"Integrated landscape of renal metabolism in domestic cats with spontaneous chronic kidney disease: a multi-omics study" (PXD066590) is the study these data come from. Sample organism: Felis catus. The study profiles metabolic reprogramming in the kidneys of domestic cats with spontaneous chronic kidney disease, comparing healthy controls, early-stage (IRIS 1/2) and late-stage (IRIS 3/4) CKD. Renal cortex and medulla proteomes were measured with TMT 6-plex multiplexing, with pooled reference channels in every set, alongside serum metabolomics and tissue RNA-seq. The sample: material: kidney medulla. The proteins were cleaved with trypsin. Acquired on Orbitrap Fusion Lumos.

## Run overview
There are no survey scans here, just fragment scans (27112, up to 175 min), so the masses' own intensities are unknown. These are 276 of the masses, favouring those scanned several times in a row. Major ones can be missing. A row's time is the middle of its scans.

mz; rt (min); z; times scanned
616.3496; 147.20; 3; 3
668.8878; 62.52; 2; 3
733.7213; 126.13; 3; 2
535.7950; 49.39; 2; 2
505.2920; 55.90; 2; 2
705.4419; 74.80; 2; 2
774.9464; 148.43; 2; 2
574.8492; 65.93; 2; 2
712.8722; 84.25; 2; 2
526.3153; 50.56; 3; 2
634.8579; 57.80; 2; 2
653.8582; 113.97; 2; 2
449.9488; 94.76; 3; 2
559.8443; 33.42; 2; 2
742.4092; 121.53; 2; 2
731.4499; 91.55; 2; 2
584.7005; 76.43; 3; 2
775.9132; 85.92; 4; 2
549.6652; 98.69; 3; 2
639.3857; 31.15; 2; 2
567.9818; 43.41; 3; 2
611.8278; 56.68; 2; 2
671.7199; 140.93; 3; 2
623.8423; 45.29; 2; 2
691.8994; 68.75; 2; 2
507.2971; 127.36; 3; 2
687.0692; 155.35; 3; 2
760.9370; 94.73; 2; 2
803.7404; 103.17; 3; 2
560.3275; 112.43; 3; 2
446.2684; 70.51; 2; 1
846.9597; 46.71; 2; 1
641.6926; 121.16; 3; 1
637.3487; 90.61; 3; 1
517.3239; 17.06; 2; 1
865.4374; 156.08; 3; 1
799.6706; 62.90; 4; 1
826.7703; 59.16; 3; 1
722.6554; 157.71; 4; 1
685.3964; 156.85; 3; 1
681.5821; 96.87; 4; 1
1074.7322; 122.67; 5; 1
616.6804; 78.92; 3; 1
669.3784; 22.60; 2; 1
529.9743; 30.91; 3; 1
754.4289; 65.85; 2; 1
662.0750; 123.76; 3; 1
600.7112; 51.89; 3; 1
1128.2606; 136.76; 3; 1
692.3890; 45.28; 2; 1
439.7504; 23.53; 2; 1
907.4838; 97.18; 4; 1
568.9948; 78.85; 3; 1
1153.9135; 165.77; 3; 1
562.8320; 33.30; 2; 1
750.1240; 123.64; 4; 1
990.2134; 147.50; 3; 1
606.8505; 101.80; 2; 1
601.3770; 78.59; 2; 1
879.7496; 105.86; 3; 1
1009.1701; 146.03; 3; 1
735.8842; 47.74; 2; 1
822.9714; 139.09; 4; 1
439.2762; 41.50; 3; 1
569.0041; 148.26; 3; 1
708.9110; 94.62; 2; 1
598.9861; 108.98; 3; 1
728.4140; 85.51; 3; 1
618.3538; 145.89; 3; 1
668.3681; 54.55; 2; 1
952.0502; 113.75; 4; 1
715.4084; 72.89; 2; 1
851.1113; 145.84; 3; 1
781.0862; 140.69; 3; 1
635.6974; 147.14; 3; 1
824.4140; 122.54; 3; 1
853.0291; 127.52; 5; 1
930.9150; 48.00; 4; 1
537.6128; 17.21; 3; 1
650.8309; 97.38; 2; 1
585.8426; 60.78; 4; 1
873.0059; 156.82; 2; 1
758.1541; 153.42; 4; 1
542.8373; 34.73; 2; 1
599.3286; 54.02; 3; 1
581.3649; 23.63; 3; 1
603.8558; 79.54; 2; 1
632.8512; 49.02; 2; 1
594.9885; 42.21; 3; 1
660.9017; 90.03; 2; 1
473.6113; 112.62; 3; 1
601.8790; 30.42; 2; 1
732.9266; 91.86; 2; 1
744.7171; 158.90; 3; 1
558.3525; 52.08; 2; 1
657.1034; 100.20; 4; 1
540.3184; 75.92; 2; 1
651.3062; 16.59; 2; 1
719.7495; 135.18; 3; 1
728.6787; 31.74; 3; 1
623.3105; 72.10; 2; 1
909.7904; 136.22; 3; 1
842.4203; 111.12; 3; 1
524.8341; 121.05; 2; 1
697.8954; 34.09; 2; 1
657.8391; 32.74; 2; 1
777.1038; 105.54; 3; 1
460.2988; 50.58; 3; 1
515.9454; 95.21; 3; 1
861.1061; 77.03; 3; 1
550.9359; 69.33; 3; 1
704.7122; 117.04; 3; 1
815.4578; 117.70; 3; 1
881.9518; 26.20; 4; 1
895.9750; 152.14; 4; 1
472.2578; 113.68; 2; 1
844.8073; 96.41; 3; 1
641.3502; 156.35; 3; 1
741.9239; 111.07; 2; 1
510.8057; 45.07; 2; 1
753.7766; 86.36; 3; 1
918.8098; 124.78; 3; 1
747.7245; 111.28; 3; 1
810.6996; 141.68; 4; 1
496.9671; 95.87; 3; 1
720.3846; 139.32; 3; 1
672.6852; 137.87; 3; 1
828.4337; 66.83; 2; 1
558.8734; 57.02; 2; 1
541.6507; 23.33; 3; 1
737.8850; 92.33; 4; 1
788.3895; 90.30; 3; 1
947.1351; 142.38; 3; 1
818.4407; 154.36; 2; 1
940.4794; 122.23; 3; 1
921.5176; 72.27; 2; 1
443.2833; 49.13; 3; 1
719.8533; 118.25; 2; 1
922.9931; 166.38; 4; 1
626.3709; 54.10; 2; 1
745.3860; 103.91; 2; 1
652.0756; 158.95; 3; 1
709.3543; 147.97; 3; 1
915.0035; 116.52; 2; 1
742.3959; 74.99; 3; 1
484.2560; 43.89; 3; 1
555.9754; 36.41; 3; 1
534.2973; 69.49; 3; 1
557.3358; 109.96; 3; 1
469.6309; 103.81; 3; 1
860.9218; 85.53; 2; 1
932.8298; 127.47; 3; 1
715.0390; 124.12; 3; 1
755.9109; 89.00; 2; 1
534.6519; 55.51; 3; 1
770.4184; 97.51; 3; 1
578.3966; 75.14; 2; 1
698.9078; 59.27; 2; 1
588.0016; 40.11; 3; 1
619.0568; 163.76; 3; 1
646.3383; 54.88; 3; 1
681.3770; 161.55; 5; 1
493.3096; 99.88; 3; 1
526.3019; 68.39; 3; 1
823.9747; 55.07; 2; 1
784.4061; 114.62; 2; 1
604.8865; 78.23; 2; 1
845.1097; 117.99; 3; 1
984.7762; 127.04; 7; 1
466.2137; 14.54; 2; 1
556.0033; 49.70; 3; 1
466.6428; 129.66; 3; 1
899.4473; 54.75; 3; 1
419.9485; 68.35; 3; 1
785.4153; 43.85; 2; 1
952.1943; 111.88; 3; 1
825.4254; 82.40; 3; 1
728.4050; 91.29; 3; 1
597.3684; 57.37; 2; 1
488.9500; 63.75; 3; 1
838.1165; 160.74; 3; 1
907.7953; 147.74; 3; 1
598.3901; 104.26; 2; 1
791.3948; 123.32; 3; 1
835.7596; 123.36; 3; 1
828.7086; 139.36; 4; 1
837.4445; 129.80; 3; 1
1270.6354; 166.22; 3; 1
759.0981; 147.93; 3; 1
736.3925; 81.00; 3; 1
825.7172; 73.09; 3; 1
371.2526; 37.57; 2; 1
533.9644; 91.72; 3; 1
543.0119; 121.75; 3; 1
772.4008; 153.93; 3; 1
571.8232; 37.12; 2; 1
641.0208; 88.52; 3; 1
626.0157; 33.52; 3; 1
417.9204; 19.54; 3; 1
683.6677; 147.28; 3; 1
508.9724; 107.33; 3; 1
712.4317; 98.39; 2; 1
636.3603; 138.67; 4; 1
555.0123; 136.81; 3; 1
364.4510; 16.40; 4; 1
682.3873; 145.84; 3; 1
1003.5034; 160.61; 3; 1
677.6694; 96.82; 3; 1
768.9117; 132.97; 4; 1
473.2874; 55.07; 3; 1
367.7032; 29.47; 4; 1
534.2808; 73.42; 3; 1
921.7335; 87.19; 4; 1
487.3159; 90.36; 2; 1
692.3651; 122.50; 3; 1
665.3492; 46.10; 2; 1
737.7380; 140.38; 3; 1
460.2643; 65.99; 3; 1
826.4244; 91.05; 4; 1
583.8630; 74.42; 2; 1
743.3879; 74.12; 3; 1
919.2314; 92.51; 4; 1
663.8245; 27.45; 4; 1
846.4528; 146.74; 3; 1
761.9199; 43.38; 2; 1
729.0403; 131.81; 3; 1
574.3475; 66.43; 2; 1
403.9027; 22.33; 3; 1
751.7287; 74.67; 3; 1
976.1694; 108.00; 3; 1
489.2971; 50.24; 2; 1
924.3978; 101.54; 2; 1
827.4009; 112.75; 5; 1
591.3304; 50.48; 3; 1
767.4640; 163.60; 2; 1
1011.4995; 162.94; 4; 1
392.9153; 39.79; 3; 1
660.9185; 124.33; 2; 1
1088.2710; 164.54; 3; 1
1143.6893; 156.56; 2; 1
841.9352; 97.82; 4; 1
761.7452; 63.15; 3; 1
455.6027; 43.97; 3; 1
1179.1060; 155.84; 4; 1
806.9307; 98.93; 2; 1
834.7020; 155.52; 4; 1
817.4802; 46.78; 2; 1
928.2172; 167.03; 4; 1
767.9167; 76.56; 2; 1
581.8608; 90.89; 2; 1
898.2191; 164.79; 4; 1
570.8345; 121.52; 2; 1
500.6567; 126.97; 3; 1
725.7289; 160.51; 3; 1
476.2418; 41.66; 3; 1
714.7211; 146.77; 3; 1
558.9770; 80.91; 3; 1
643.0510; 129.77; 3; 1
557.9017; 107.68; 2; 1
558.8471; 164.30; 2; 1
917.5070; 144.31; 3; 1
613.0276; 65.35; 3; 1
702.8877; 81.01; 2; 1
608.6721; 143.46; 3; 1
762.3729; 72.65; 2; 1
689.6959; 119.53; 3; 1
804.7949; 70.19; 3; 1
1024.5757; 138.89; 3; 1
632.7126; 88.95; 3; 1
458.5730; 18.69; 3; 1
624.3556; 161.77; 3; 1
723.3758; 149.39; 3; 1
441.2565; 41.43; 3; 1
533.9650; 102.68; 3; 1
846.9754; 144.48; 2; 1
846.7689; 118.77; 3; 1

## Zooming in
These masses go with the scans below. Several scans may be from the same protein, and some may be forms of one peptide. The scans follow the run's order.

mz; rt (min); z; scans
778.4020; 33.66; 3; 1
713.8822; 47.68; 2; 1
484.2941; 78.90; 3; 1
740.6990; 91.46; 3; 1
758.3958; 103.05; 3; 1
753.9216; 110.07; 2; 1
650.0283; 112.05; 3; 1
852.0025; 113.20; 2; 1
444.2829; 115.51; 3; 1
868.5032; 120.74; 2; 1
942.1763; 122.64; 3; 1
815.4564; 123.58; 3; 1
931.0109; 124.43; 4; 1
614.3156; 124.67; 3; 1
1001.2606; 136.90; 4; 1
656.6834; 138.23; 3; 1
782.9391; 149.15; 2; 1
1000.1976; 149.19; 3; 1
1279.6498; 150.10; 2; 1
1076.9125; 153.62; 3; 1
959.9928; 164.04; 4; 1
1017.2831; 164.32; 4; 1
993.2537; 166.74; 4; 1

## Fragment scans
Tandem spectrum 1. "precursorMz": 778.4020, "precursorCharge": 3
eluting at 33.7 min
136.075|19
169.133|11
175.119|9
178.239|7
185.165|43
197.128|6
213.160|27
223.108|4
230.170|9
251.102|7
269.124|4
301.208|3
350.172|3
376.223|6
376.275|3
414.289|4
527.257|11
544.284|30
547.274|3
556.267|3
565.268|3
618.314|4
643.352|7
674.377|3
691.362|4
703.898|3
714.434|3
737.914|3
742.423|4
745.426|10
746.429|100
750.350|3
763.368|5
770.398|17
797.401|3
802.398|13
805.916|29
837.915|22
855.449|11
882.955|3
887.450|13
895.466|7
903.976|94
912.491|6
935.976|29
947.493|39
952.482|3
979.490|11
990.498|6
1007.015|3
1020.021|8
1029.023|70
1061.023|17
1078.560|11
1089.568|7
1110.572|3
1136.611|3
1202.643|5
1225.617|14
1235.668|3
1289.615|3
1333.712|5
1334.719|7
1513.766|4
Rank 1: IVYSPVAGTRPSESM(+15.99)VVPGNTR [0.98]
From: Collagen type XII alpha 1 chain (COL12A1, A0ABI7XGY5)
Marked peaks:
136.075 → Imm-Y
175.119 → y1
185.165 → a2
213.160 → b2
269.124 → PGN internal
350.172 → VYS internal
376.223 → b3
527.257 → y5-NH3
544.284 → y5
643.352 → y6
742.423 → y7
770.398 → y15-CH4SO 2+
802.398 → y15 2+
805.916 → y16-CH4SO 2+
837.915 → y16 2+
855.449 → y17-CH4SO 2+
887.450 → y17 2+
895.466 → b17 2+
903.976 → y18-CH4SO 2+
912.491 → y9-CH4SO
935.976 → y18 2+
947.493 → y19-CH4SO 2+
979.490 → y19 2+
1029.023 → y20-CH4SO 2+
1061.023 → y20 2+
1225.617 → y12-CH4SO
1289.615 → y12

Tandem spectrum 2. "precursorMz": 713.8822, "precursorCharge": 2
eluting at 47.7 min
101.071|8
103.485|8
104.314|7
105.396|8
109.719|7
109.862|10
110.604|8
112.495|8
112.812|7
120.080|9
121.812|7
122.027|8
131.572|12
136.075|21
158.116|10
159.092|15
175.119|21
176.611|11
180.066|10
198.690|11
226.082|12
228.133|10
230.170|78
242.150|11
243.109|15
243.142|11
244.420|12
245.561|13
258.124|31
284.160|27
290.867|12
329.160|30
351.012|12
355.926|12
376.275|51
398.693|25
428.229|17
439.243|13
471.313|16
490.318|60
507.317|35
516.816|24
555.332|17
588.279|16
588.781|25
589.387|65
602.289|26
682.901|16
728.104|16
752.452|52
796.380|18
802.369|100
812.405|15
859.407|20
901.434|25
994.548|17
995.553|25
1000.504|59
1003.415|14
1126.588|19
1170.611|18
Rank 1: unidentified

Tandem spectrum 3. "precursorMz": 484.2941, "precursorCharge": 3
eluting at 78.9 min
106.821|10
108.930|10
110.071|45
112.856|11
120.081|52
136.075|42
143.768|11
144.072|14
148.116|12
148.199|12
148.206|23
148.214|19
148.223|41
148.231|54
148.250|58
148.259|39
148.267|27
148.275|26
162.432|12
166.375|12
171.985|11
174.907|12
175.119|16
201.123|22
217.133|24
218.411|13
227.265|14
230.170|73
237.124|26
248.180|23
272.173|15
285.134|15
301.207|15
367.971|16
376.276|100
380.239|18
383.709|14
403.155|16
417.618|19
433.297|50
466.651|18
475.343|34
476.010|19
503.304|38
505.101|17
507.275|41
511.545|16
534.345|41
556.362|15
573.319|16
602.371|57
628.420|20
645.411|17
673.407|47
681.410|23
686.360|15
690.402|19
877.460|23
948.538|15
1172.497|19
Rank 1: (+229.16)-SVSVAPFTGK(+229.16) [0.98]
From: Nuclear pore complex protein Nup153 (NUP153, A0ABI7YSY5)
Marked peaks:
120.081 → Imm-F
230.170 → whole tag
376.276 → y1
433.297 → y2
503.304 → b3
534.345 → y3
602.371 → b4
645.411 → a5
673.407 → b5
681.410 → y4

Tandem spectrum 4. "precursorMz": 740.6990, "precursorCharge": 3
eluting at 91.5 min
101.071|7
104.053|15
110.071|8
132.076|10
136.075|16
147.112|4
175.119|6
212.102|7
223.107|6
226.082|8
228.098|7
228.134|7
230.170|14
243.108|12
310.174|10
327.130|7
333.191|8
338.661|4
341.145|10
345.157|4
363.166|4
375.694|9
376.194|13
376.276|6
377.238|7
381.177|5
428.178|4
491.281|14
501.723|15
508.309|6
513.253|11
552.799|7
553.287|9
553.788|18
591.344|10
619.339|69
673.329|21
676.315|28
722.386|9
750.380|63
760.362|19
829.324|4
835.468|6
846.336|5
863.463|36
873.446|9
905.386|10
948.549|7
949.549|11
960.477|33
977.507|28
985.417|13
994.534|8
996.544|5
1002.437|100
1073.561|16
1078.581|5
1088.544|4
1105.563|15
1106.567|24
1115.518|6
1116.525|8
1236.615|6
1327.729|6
Rank 1: (+229.16)-FNQMLNQIPNDYHSNR [0.99]
From: Collagen type XII alpha 1 chain (COL12A1, A0ABI7XGY5)
Marked peaks:
101.071 → Imm-Q
104.053 → Imm-M
110.071 → Imm-H
136.075 → Imm-Y
175.119 → y1
212.102 → PN internal
228.134 → LN internal
230.170 → whole tag
243.108 → NQ internal
327.130 → PND internal
338.661 → y5 2+
376.194 → y3
377.238 → b1
491.281 → b2
501.723 → y8 2+
513.253 → y4
591.344 → a3
619.339 → b3
676.315 → y5
722.386 → a4
750.380 → b4
835.468 → a5
863.463 → b5
905.386 → y7
960.477 → b6-NH3
977.507 → b6
985.417 → y8-NH3
1002.437 → y8
1088.544 → b7-NH3
1105.563 → b7
1115.518 → y9
1116.525 → y9 iso1

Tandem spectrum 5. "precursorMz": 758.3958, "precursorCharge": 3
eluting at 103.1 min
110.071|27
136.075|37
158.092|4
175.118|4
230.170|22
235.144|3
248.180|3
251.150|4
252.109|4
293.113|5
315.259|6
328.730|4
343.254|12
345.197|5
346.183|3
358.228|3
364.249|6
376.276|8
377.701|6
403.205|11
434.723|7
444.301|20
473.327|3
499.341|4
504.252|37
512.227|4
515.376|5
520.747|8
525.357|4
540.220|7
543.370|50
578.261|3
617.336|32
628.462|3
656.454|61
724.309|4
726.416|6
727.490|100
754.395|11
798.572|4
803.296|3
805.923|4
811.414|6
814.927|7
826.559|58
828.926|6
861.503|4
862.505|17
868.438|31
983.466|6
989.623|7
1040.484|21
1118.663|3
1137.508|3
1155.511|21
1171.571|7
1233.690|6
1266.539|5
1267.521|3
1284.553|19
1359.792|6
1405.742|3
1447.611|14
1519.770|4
Rank 1: (+229.16)-ITVIAVYEDGDGGHLTGNGR [0.99]
From: Collagen type XII alpha 1 chain (COL12A1, A0ABI7XGY5)
Marked peaks:
110.071 → Imm-H
136.075 → Imm-Y
158.092 → y1-NH3
175.118 → y1
230.170 → whole tag
251.150 → HL internal
252.109 → GGH internal
293.113 → YE internal
315.259 → a1
343.254 → b1
346.183 → y3
377.701 → y7 2+
403.205 → y4
434.723 → y9 2+
444.301 → b2
504.252 → y5
515.376 → a3
520.747 → y11 2+
525.357 → b3-H2O
543.370 → b3
578.261 → y12 2+
617.336 → y6
628.462 → a4
656.454 → b4
724.309 → y14 2+
727.490 → b5
754.395 → y7
811.414 → y8
826.559 → b6
828.926 → b14 2+
868.438 → y9
983.466 → y10
989.623 → b7
1040.484 → y11
1118.663 → b8
1137.508 → y12-H2O
1155.511 → y12
1233.690 → b9
1266.539 → y13-H2O
1267.521 → y13-NH3
1284.553 → y13
1405.742 → b11
1447.611 → y14
1519.770 → b13

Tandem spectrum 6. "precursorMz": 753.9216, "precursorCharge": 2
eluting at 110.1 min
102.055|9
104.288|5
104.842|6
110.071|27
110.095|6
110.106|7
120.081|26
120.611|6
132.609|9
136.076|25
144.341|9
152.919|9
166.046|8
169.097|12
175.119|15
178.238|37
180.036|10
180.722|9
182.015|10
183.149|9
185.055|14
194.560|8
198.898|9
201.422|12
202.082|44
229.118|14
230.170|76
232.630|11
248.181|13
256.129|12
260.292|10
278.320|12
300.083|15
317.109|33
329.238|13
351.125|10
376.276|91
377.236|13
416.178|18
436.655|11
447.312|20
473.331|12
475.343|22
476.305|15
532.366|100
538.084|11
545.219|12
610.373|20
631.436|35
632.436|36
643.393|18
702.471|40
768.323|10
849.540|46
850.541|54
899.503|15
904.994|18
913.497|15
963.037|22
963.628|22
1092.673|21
Rank 1: NSDVEIFAVGVK(+229.16) [0.99]
From: Collagen type XII alpha 1 chain (COL12A1, A0ABI7XGY5)
Marked peaks:
102.055 → Imm-E
120.081 → Imm-F
185.055 → b2-NH3
202.082 → b2
230.170 → whole tag
300.083 → b3-NH3
317.109 → b3
376.276 → y1
416.178 → b4
475.343 → y2
532.366 → y3
545.219 → b5
631.436 → y4
702.471 → y5
849.540 → y6

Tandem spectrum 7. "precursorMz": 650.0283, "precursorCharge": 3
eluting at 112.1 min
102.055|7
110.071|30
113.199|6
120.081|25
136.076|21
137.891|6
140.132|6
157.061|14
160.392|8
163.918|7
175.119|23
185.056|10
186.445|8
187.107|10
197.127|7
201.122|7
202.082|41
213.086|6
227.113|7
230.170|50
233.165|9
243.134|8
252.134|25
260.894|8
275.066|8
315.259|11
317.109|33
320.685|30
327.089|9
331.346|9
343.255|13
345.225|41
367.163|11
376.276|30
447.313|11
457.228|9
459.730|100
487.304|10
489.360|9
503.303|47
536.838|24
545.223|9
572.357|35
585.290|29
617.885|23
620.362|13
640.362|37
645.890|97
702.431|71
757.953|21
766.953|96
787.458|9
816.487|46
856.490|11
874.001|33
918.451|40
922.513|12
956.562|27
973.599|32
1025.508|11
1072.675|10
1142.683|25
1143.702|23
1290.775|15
Compared with scan 6, this peptide measures about 441.23 Da heavier. Shared peaks include scan 6's b2, b3 and b5. Shifted by that mass: that scan's y3 to 973.599 (y7 here), y4 to 1072.675 (y8 here), y5 to 1143.702 (y9 here), y6 to 1290.775 (y10 here).
Rank 1: NSDVEIFAVGVK(+229.16)DAVR [0.99]
From: Collagen type XII alpha 1 chain (COL12A1, A0ABI7XGY5)
Marked peaks:
102.055 → Imm-E
120.081 → Imm-F
175.119 → y1
185.056 → b2-NH3
202.082 → b2
230.170 → whole tag
243.134 → EI internal
317.109 → b3
345.225 → y3
457.228 → DVEI internal
487.304 → y7 2+
536.838 → y8 2+
545.223 → b5
572.357 → y9 2+
645.890 → y10 2+
702.431 → y11 2+
757.953 → y12-H2O 2+
766.953 → y12 2+
816.487 → y13 2+
874.001 → y14 2+
973.599 → y7
1072.675 → y8
1143.702 → y9
1290.775 → y10

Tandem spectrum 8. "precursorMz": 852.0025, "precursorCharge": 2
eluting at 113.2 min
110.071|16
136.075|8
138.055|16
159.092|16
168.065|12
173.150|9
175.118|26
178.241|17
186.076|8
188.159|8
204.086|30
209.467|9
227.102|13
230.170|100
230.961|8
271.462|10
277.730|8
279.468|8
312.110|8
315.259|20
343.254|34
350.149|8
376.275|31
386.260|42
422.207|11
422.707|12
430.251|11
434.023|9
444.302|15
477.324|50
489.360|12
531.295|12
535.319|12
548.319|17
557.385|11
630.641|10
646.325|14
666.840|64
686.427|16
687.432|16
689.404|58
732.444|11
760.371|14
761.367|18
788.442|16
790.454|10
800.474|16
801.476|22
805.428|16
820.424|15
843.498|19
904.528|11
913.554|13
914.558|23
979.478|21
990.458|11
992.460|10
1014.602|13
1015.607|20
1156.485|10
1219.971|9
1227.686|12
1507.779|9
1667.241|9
Rank 1: (+229.16)-ITLENLTPDTK(+229.16) [0.99]
From: Collagen type XII alpha 1 chain (COL12A1, A0ABI7XGY5)
Marked peaks:
230.170 → whole tag
315.259 → a1
343.254 → b1
376.275 → y1
444.302 → b2
477.324 → y2
557.385 → b3
686.427 → b4
689.404 → y4
790.454 → y5
800.474 → b5
913.554 → b6
1014.602 → b7

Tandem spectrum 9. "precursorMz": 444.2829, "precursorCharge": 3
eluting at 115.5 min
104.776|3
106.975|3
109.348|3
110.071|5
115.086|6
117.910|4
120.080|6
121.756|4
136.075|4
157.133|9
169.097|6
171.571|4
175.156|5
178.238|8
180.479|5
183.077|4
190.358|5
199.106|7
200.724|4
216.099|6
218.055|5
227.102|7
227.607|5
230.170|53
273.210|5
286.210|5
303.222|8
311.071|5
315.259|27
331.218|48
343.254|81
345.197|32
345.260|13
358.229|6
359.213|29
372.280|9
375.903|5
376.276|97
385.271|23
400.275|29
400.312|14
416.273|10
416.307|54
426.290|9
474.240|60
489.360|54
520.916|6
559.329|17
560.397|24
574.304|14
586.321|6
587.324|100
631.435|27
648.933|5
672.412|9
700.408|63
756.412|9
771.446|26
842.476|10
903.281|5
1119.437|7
Rank 1: (+229.16)-DELLAAIK(+229.16) [0.99]
From: Collagen type XII alpha 1 chain (COL12A1, A0ABI7XGY5)
Marked peaks:
230.170 → whole tag
345.197 → b1
376.276 → y1
474.240 → b2
489.360 → y2
559.329 → a3
560.397 → y3
587.324 → b3
631.435 → y4
672.412 → a4
700.408 → b4
771.446 → b5
842.476 → b6

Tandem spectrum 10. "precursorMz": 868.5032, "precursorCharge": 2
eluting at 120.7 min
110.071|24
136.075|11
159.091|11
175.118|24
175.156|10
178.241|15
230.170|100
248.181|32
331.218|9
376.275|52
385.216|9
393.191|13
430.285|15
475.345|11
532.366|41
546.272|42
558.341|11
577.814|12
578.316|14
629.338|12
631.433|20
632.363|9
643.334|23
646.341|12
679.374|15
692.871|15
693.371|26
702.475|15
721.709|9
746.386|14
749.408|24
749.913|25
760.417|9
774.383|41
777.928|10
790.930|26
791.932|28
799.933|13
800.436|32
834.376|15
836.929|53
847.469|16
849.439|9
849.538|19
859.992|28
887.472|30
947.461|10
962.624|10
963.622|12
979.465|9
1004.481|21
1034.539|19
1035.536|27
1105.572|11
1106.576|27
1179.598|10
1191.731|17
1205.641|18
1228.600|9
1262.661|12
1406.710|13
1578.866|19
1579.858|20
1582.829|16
Relative to scan 6, this peptide measures about 229.16 Da heavier. Shared peaks include scan 6's y1, y2, y3, y4, y5 and y6. Moved by the same mass: scan 6's b3 to 546.272, b5 to 774.383.
Rank 1: (+229.16)-NSDVEIFAVGVK(+229.16) [0.99]
From: Collagen type XII alpha 1 chain (COL12A1, A0ABI7XGY5)
Marked peaks:
230.170 → whole tag
376.275 → y1
475.345 → y2
532.366 → y3
546.272 → b3
631.433 → y4
702.475 → y5
746.386 → a5
774.383 → b5
849.538 → y6
859.992 → prec-NH3 2+
887.472 → b6
962.624 → y7
963.622 → y7 iso1
1034.539 → b7
1105.572 → b8

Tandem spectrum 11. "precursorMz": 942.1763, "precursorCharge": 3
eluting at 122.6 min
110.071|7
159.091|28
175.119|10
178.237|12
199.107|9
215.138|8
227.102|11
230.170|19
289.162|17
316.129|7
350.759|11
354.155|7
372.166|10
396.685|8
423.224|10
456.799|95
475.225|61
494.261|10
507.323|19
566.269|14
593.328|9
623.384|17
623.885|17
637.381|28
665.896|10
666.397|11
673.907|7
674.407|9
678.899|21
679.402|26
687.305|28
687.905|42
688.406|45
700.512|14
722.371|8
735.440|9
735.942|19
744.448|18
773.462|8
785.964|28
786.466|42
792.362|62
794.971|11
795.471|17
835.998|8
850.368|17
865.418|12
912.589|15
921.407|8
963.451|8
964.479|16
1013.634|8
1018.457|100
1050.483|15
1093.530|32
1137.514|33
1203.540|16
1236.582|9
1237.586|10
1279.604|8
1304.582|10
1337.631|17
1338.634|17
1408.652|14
Rank 1: (+229.16)-LK(+229.16)PDTPYTITVSSLYPDGEGGR [0.99]
From: Collagen type XII alpha 1 chain (COL12A1, A0ABI7XGY5)
Marked peaks:
175.119 → y1
199.107 → TP internal
215.138 → TI internal
230.170 → whole tag
289.162 → y3
350.759 → b2 2+
456.799 → b4 2+
475.225 → y5
507.323 → b5 2+
637.381 → b7 2+
678.899 → b8-H2O 2+
679.402 → b8-H2O 2+ iso1
687.305 → y7
687.905 → b8 2+
688.406 → b8 2+ iso1
700.512 → b2
735.440 → b9-H2O 2+
744.448 → b9 2+
785.964 → b10-H2O 2+
786.466 → b10-H2O 2+ iso1
794.971 → b10 2+
795.471 → b10 2+ iso1
835.998 → b11-NH3 2+
850.368 → y8
912.589 → b4
963.451 → y9
1013.634 → b5
1050.483 → y10
1137.514 → y11
1236.582 → y12
1237.586 → y12 iso1
1337.631 → y13
1338.634 → y13 iso1

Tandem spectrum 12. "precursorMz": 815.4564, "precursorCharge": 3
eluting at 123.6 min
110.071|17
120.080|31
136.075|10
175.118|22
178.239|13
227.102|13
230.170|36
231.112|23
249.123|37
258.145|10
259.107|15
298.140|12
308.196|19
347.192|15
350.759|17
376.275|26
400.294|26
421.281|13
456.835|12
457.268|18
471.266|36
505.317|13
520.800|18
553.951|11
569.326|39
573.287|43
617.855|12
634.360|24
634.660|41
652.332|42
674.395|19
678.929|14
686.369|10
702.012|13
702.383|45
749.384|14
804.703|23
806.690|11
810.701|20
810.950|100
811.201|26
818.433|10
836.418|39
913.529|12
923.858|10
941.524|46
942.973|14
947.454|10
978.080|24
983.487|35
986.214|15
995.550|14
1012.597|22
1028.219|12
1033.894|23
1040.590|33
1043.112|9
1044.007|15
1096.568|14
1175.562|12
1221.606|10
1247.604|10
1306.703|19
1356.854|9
Rank 1: (+229.16)-RETVPEVPPLLFSDEEK(+229.16) selected as M+1 [0.99]
From: FAM21/CAPZIP domain-containing protein (LOC101096765, A0ABI7WTT3)
Marked peaks:
120.080 → Imm-F
230.170 → whole tag
308.196 → PPL internal
376.275 → y1
421.281 → PPLL internal
471.266 → b6 2+
505.317 → y2
520.800 → b7 2+
569.326 → b8 2+
617.855 → b9 2+
634.360 → y3
674.395 → b10 2+
702.383 → y10 2+
749.384 → y4
836.418 → y5
913.529 → a6
941.524 → b6
983.487 → y6
1012.597 → a7
1040.590 → b7
1096.568 → y7
1306.703 → y9

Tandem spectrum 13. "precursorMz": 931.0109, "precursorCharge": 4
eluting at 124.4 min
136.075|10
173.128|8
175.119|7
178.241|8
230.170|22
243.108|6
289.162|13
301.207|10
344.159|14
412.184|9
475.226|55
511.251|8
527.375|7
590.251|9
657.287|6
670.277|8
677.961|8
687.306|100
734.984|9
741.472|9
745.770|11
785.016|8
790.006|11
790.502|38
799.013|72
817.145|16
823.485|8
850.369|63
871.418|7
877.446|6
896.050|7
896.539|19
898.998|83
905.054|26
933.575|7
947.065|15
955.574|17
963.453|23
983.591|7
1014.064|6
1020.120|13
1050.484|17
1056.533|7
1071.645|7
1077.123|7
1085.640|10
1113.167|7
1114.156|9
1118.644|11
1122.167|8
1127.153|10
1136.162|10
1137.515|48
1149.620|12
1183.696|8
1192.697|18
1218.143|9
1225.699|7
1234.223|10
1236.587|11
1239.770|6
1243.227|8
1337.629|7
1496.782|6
Relative to scan 11, the neutral mass is about 896.51 Da heavier. The peaks in common include scan 11's y5, y7, y8, y9, y10, y11, y12 and y13. Shifted by that mass, divided by the ion's charge: scan 11's b2 2+ to 799.013 (b10 2+ here), b4 2+ to 905.054 (b12 2+ here), b5 2+ to 955.574 (b13 2+ here), b7 2+ to 1085.640 (b15 2+ here), b8 2+ to 1136.162 (b16 2+ here).
Rank 1: QNSVVLQK(+229.16)LK(+229.16)PDTPYTITVSSLYPDGEGGR [0.99]
From: Collagen type XII alpha 1 chain (COL12A1, A0ABI7XGY5)
Marked peaks:
136.075 → Imm-Y
175.119 → y1
230.170 → whole tag
243.108 → b2
289.162 → y3
344.159 → y7 2+
412.184 → b4-NH3
475.226 → y5
511.251 → b5-NH3
590.251 → y6
670.277 → y7-NH3
687.306 → y7
790.006 → b10-H2O 2+
790.502 → b10-NH3 2+
799.013 → b10 2+
850.369 → y8
896.050 → b12-H2O 2+
896.539 → b12-NH3 2+
898.998 → y29 4+
905.054 → b12 2+
947.065 → b13-NH3 2+
955.574 → b13 2+
963.453 → y9
1050.484 → y10
1077.123 → b15-NH3 2+
1085.640 → b15 2+
1127.153 → b16-H2O 2+
1136.162 → b16 2+
1137.515 → y11
1183.696 → b17-H2O 2+
1192.697 → b17 2+
1234.223 → b18-H2O 2+
1236.587 → y12
1239.770 → b9
1243.227 → b18 2+
1337.629 → y13

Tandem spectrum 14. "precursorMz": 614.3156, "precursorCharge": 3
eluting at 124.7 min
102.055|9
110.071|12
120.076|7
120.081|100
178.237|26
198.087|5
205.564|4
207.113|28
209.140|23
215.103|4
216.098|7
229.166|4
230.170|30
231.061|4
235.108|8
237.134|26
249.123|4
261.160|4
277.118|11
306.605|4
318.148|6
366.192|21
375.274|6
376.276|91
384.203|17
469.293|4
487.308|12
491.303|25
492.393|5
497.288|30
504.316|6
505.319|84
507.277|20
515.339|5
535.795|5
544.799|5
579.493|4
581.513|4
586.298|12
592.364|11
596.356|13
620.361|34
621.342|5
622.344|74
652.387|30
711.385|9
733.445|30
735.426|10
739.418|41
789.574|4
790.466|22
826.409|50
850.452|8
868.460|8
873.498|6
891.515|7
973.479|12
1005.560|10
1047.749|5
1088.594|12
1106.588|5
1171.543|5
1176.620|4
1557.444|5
Rank 1: HVFIVDDFESFEK(+229.16) [0.99]
From: Collagen type XII alpha 1 chain (COL12A1, A0ABI7XGY5)
Marked peaks:
102.055 → Imm-E
110.071 → Imm-H
120.081 → Imm-F
207.113 → SF-CO internal
209.140 → a2
215.103 → VD internal
230.170 → whole tag
231.061 → DD internal
235.108 → SF internal
237.134 → b2
249.123 → FE-CO internal
261.160 → FI internal
277.118 → FE internal
366.192 → b3-H2O
376.276 → y1
384.203 → b3
469.293 → a4
487.308 → y2-H2O
497.288 → b4
505.319 → y2
596.356 → b5
652.387 → y3
711.385 → b6
739.418 → y4
826.409 → b7
850.452 → y5-H2O
868.460 → y5
973.479 → b8
1171.543 → b10-H2O

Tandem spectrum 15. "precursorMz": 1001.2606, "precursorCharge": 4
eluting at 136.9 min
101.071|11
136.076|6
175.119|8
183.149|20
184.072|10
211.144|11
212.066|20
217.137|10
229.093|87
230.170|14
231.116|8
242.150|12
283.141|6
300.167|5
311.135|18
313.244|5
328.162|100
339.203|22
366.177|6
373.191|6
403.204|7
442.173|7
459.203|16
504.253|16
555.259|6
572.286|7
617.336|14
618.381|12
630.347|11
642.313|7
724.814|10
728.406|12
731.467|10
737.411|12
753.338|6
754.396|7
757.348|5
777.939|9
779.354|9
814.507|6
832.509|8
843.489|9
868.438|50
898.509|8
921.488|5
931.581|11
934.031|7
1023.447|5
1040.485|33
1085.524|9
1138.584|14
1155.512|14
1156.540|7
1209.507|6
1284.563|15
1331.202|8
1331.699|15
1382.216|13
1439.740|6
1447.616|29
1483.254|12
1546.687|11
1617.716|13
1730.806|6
Against scan 5, the neutral mass is about 1728.85 Da heavier. The peaks in common include that scan's y5, y6, y7, y9, y11, y12, y13 and y14.
Rank 1: NNVMLQPLQSDTPYK(+229.16)ITVIAVYEDGDGGHLTGNGR [0.99]
From: Collagen type XII alpha 1 chain (COL12A1, A0ABI7XGY5)
Marked peaks:
101.071 → Imm-Q
136.076 → Imm-Y
175.119 → y1
183.149 → PL-CO internal
211.144 → PL internal
212.066 → b2-NH3
229.093 → b2
230.170 → whole tag
231.116 → VM internal
242.150 → LQ internal
300.167 → a3
311.135 → b3-NH3
328.162 → b3
339.203 → LQP internal
373.191 → MLQ internal
403.204 → y4
442.173 → b4-NH3
459.203 → b4
504.253 → y5
555.259 → b5-NH3
572.286 → b5
617.336 → y6
618.381 → PYK(+229.16) internal
642.313 → PLQSDT internal
731.467 → PYK(+229.16)I internal
754.396 → y7
832.509 → PYK(+229.16)IT internal
868.438 → y9
921.488 → y24 3+
931.581 → PYK(+229.16)ITV internal
1040.485 → y11
1155.512 → y12
1284.563 → y13
1331.202 → y23 2+
1331.699 → y23 2+ iso1
1447.616 → y14
1546.687 → y15
1617.716 → y16
1730.806 → y17

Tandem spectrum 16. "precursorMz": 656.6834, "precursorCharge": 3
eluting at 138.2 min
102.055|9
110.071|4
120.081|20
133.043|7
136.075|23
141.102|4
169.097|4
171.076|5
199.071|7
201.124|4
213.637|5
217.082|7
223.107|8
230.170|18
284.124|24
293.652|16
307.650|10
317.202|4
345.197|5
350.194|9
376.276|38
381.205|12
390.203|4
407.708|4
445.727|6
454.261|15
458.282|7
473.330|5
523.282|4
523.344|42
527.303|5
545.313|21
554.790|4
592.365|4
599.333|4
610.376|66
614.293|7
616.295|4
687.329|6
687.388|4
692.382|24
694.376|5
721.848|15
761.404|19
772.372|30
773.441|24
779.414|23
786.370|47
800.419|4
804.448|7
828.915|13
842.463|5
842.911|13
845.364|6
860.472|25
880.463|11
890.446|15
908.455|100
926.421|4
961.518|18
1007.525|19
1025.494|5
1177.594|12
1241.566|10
Rank 1: (+229.16)-DLSFSEVTSYSFK(+229.16) [0.99]
From: Collagen type XII alpha 1 chain (COL12A1, A0ABI7XGY5)
Marked peaks:
102.055 → Imm-E
120.081 → Imm-F
136.075 → Imm-Y
199.071 → SE-H2O internal
201.124 → LS internal
217.082 → SE internal
230.170 → whole tag
317.202 → a1
345.197 → b1
376.276 → y1
458.282 → b2
523.344 → y2
527.303 → b3-H2O
545.313 → b3
592.365 → y3-H2O
610.376 → y3
692.382 → b4
761.404 → b5-H2O
773.441 → y4
779.414 → b5
842.463 → y5-H2O
860.472 → y5
880.463 → a6
890.446 → b6-H2O
908.455 → b6
961.518 → y6
1007.525 → b7
1177.594 → b9-H2O

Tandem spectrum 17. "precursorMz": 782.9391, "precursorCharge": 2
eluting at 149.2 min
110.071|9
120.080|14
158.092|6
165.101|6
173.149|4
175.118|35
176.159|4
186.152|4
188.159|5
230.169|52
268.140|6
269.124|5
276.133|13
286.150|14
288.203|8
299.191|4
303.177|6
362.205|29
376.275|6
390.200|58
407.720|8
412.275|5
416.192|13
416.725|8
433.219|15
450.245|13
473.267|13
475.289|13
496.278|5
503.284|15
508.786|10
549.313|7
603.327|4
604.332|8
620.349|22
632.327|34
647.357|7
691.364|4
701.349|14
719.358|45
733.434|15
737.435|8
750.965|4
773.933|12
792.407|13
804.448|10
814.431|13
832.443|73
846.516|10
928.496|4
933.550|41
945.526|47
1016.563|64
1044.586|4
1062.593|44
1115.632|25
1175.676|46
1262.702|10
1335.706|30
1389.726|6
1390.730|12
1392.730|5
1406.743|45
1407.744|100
Rank 1: (+229.16)-C(+57.02)IESLIAVFQR [0.99]
From: Protein S100 (S100A11, A0ABI7ZF55)
Marked peaks:
120.080 → Imm-F
158.092 → y1-NH3
175.118 → y1
230.169 → whole tag
276.133 → FQ internal
286.150 → y2-NH3
303.177 → y2
362.205 → a1
390.200 → b1
433.219 → y3-NH3
450.245 → y3
475.289 → a2
503.284 → b2
549.313 → y4
603.327 → y5-NH3
604.332 → a3
620.349 → y5
632.327 → b3
691.364 → a4
701.349 → b4-H2O
719.358 → b4
733.434 → y6
773.933 → prec-H2O 2+
804.448 → a5
814.431 → b5-H2O
832.443 → b5
846.516 → y7
933.550 → y8
945.526 → b6
1016.563 → b7
1044.586 → y9-H2O
1062.593 → y9
1115.632 → b8
1175.676 → y10
1262.702 → b9

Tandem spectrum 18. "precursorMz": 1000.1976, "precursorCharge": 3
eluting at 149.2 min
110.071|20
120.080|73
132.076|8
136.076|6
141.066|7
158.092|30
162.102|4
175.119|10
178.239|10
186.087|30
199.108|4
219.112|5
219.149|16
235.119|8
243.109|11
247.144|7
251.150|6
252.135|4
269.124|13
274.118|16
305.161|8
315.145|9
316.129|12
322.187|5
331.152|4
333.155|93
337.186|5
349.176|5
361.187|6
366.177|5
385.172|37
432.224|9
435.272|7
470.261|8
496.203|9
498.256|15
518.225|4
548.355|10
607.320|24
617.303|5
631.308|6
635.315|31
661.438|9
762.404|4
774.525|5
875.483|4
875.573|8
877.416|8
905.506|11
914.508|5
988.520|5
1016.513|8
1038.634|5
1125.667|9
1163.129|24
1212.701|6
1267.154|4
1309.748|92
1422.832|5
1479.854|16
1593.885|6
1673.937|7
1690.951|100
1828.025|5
Rank 1: NAFVNQPTADLHPNGLPSSYTIILLFR [0.99]
From: Collagen type XII alpha 1 chain (COL12A1, A0ABI7XGY5)
Marked peaks:
110.071 → Imm-H
120.080 → Imm-F
136.076 → Imm-Y
158.092 → a2
175.119 → y1
186.087 → b2
199.108 → PT internal
219.112 → AF internal
219.149 → FV-CO internal
235.119 → HP internal
243.109 → NQ internal
247.144 → FV internal
251.150 → LH internal
269.124 → PNG internal
305.161 → a3
315.145 → b3-H2O
316.129 → b3-NH3
322.187 → y2
333.155 → b3
361.187 → FVN internal
366.177 → DLH internal
385.172 → PTAD internal
432.224 → b4
435.272 → y3
498.256 → PTADL internal
548.355 → y4
635.315 → PTADLH internal
661.438 → y5
774.525 → y6
875.573 → y7
905.506 → y16-H2O 2+
914.508 → y16 2+
1038.634 → y8
1125.667 → y9
1163.129 → y21 2+
1212.701 → y10
1309.748 → y11
1422.832 → y12
1479.854 → y13
1593.885 → y14
1673.937 → y15-NH3
1690.951 → y15
1828.025 → y16

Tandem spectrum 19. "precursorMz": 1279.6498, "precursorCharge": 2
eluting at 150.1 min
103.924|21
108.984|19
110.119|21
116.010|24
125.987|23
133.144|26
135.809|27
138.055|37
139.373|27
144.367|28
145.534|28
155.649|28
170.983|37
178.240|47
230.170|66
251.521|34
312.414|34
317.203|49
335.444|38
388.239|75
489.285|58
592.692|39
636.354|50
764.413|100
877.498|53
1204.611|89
Rank 1: (+229.16)-SATFQIQSFDIVC(+57.02)SPVWTSR [0.90]
From: Collagen type XII alpha 1 chain (COL12A1, A0ABI7XGY5)
Marked peaks:
230.170 → whole tag
317.203 → b1
388.239 → b2
489.285 → b3
636.354 → b4
764.413 → b5
877.498 → b6
1204.611 → y10

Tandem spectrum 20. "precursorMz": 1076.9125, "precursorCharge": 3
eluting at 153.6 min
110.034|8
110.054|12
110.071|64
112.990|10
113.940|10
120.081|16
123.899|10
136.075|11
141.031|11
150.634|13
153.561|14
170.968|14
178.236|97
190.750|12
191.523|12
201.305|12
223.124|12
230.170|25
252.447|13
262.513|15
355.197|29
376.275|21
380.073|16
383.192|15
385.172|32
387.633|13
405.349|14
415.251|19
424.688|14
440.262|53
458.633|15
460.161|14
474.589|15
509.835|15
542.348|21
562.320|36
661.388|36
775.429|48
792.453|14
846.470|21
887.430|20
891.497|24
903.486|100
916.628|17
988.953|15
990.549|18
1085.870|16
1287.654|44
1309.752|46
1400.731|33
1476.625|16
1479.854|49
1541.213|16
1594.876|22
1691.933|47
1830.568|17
Rank 1: (+229.16)-NAFVNQPTADLHPN(+0.98)GLPSSYTIILLFR [0.90]
From: Collagen type XII alpha 1 chain (COL12A1, A0ABI7XGY5)
Marked peaks:
110.071 → Imm-H
120.081 → Imm-F
136.075 → Imm-Y
230.170 → whole tag
355.197 → GLPS internal
383.192 → PN(+0.98)GL internal
385.172 → PTAD internal
415.251 → b2
562.320 → b3
661.388 → b4
775.429 → b5
846.470 → y15 2+
903.486 → b6
1287.654 → b10
1309.752 → y11
1400.731 → b11
1479.854 → y13
1594.876 → y14
1691.933 → y15

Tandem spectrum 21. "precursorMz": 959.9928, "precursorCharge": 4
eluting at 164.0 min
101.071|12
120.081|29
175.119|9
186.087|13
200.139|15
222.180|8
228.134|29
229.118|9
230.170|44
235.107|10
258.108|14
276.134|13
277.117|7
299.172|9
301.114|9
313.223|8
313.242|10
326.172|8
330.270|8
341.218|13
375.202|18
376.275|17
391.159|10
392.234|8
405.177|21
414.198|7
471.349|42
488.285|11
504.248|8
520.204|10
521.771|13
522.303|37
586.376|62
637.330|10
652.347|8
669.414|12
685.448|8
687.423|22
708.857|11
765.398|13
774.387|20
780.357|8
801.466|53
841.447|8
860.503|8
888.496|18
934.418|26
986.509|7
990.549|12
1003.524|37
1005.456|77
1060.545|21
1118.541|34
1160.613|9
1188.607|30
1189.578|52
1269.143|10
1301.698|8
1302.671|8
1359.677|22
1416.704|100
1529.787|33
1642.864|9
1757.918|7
Rank 1: K(+229.16)LDTNSDGQLDFQEFLNLIGGLAIAC(+57.02)HDSFLR [0.99]
From: Protein S100 (S100A11, A0ABI7ZF55)
Marked peaks:
101.071 → Imm-Q
120.081 → Imm-F
175.119 → y1
186.087 → GQ internal
200.139 → LN-CO internal
228.134 → LN internal
229.118 → LD internal
230.170 → whole tag
235.107 → SF internal
258.108 → QE internal
276.134 → FQ internal
277.117 → EF internal
299.172 → GQL internal
301.114 → DGQ internal
330.270 → a1
341.218 → LNL internal
375.202 → FLN internal
391.159 → DFQ internal
392.234 → b5-H2O 2+
405.177 → FQE internal
414.198 → DGQL internal
471.349 → b2
488.285 → FLNL internal
504.248 → QLDF internal
520.204 → DFQE internal
521.771 → b8-H2O 2+
522.303 → y4
586.376 → b3
637.330 → y5
669.414 → b4-H2O
687.423 → b4
708.857 → b11 2+
765.398 → y14 2+
774.387 → y6
801.466 → b5
860.503 → a6
888.496 → b6
934.418 → y7
1003.524 → b7
1005.456 → y8
1060.545 → b8
1118.541 → y9
1160.613 → a9
1188.607 → b9
1189.578 → y10
1301.698 → b10
1302.671 → y11
1359.677 → y12
1416.704 → b11
1529.787 → y14
1642.864 → y15

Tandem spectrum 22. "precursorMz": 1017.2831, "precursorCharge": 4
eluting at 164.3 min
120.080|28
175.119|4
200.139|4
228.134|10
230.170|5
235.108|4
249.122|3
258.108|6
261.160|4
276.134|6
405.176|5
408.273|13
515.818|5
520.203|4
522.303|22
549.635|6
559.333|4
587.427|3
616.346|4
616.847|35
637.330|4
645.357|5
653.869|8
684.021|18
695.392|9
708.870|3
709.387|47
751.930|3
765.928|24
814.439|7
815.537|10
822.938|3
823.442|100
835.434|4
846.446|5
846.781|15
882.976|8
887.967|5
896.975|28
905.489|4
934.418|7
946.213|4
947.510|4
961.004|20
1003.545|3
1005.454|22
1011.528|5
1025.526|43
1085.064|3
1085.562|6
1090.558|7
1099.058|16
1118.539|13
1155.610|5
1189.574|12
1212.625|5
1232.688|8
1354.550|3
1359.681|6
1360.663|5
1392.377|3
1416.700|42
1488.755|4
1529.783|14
Against scan 21, the neutral mass is about 229.16 Da heavier. Shared peaks include scan 21's y4, y5, y7, y8, y9, y10, y12 and y14. Moved by the same mass, divided by the ion's charge: scan 21's b3 to 815.537, b7 to 1232.688, b11 2+ to 823.442.
Rank 1: (+229.16)-K(+229.16)LDTNSDGQLDFQEFLNLIGGLAIAC(+57.02)HDSFLR [0.99]
From: Protein S100 (S100A11, A0ABI7ZF55)
Marked peaks:
120.080 → Imm-F
175.119 → y1
200.139 → LN-CO internal
228.134 → LN internal
230.170 → whole tag
235.108 → SF internal
258.108 → QE internal
261.160 → FL internal
276.134 → FQ internal
405.176 → FQE internal
408.273 → b3 2+
515.818 → b5 2+
520.203 → DFQE internal
522.303 → y4
559.333 → b6 2+
587.427 → b1
616.847 → b7 2+
637.330 → y5
645.357 → b8 2+
709.387 → b9 2+
765.928 → b10 2+
814.439 → b11-H2O 2+
815.537 → b3
823.442 → b11 2+
887.967 → b12-H2O 2+
896.975 → b12 2+
934.418 → y7
961.004 → b13 2+
1005.454 → y8
1025.526 → b14 2+
1099.058 → b15 2+
1118.539 → y9
1155.610 → b16 2+
1189.574 → y10
1212.625 → b17 2+
1232.688 → b7
1359.681 → y12
1416.700 → y13
1529.783 → y14

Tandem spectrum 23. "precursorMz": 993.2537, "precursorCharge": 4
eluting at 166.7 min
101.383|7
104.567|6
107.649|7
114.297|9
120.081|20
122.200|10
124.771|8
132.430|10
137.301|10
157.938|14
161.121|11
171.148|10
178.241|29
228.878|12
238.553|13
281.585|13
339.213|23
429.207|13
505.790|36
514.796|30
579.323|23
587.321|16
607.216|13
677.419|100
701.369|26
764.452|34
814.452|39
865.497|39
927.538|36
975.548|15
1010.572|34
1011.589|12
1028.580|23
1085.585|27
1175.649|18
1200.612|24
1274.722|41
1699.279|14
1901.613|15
Rank 1: (+229.16)-IEDNLITFVC(+57.02)ETATSSC(+57.02)PLIYLDGYTSPGFK(+229.16) [0.90]
From: Collagen type XII alpha 1 chain (COL12A1, A0ABI7XGY5)
Marked peaks:
120.081 → Imm-F
339.213 → y4 2+
587.321 → b3
677.419 → y4
701.369 → b4
764.452 → y5
814.452 → b5
865.497 → y6
927.538 → b6
1010.572 → b7-H2O
1028.580 → b7
1085.585 → y8
1175.649 → b8
1200.612 → y9
1274.722 → b9

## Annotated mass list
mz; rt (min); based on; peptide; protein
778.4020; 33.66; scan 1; IVYSPVAGTRPSESM(+15.99)VVPGNTR; COL12A1
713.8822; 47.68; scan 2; no label; -
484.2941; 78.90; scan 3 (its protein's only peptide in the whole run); (+229.16)-SVSVAPFTGK(+229.16); NUP153 (rests on one peptide)
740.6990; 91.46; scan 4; (+229.16)-FNQMLNQIPNDYHSNR; COL12A1
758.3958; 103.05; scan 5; (+229.16)-ITVIAVYEDGDGGHLTGNGR; COL12A1
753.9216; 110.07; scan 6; NSDVEIFAVGVK(+229.16); COL12A1
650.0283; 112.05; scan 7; NSDVEIFAVGVK(+229.16)DAVR; COL12A1
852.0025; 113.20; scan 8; (+229.16)-ITLENLTPDTK(+229.16); COL12A1
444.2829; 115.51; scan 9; (+229.16)-DELLAAIK(+229.16); COL12A1
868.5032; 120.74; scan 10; (+229.16)-NSDVEIFAVGVK(+229.16); COL12A1
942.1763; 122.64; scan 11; (+229.16)-LK(+229.16)PDTPYTITVSSLYPDGEGGR; COL12A1
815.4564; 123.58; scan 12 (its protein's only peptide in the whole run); (+229.16)-RETVPEVPPLLFSDEEK(+229.16) selected as M+1; FAM21/CAPZIP domain-containing protein (A0ABI7WTT3) (rests on one peptide)
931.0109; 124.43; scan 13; QNSVVLQK(+229.16)LK(+229.16)PDTPYTITVSSLYPDGEGGR; COL12A1
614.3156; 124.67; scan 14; HVFIVDDFESFEK(+229.16); COL12A1
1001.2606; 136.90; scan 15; NNVMLQPLQSDTPYK(+229.16)ITVIAVYEDGDGGHLTGNGR; COL12A1
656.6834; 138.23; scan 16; (+229.16)-DLSFSEVTSYSFK(+229.16); COL12A1
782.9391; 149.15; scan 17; (+229.16)-C(+57.02)IESLIAVFQR; S100A11
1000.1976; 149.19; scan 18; NAFVNQPTADLHPNGLPSSYTIILLFR; COL12A1
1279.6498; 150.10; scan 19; (+229.16)-SATFQIQSFDIVC(+57.02)SPVWTSR; COL12A1
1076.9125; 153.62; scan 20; (+229.16)-NAFVNQPTADLHPN(+0.98)GLPSSYTIILLFR; COL12A1
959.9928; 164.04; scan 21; K(+229.16)LDTNSDGQLDFQEFLNLIGGLAIAC(+57.02)HDSFLR; S100A11
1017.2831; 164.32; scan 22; (+229.16)-K(+229.16)LDTNSDGQLDFQEFLNLIGGLAIAC(+57.02)HDSFLR; S100A11
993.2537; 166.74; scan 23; (+229.16)-IEDNLITFVC(+57.02)ETATSSC(+57.02)PLIYLDGYTSPGFK(+229.16); COL12A1

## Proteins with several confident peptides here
- Scans 1, 4, 5, 6, 7, 8, 9, 10, 11, 13, 14, 15, 16, 18, 19, 20 and 23: 15 peptides of Collagen type XII alpha 1 chain (COL12A1, A0ABI7XGY5). These scans cover residues 201-208, 566-581, 637-649, 777-787, 1804-1833, 1965-1986, 2077-2111, 2478-2521, 2557-2583, 2697-2716 and 2922-2937 of its 3062 residues.
- Scans 17, 21 and 22: 2 peptides of Protein S100 (S100A11, A0ABI7ZF55). These scans cover residues 13-23 and 66-97 of its 104 residues.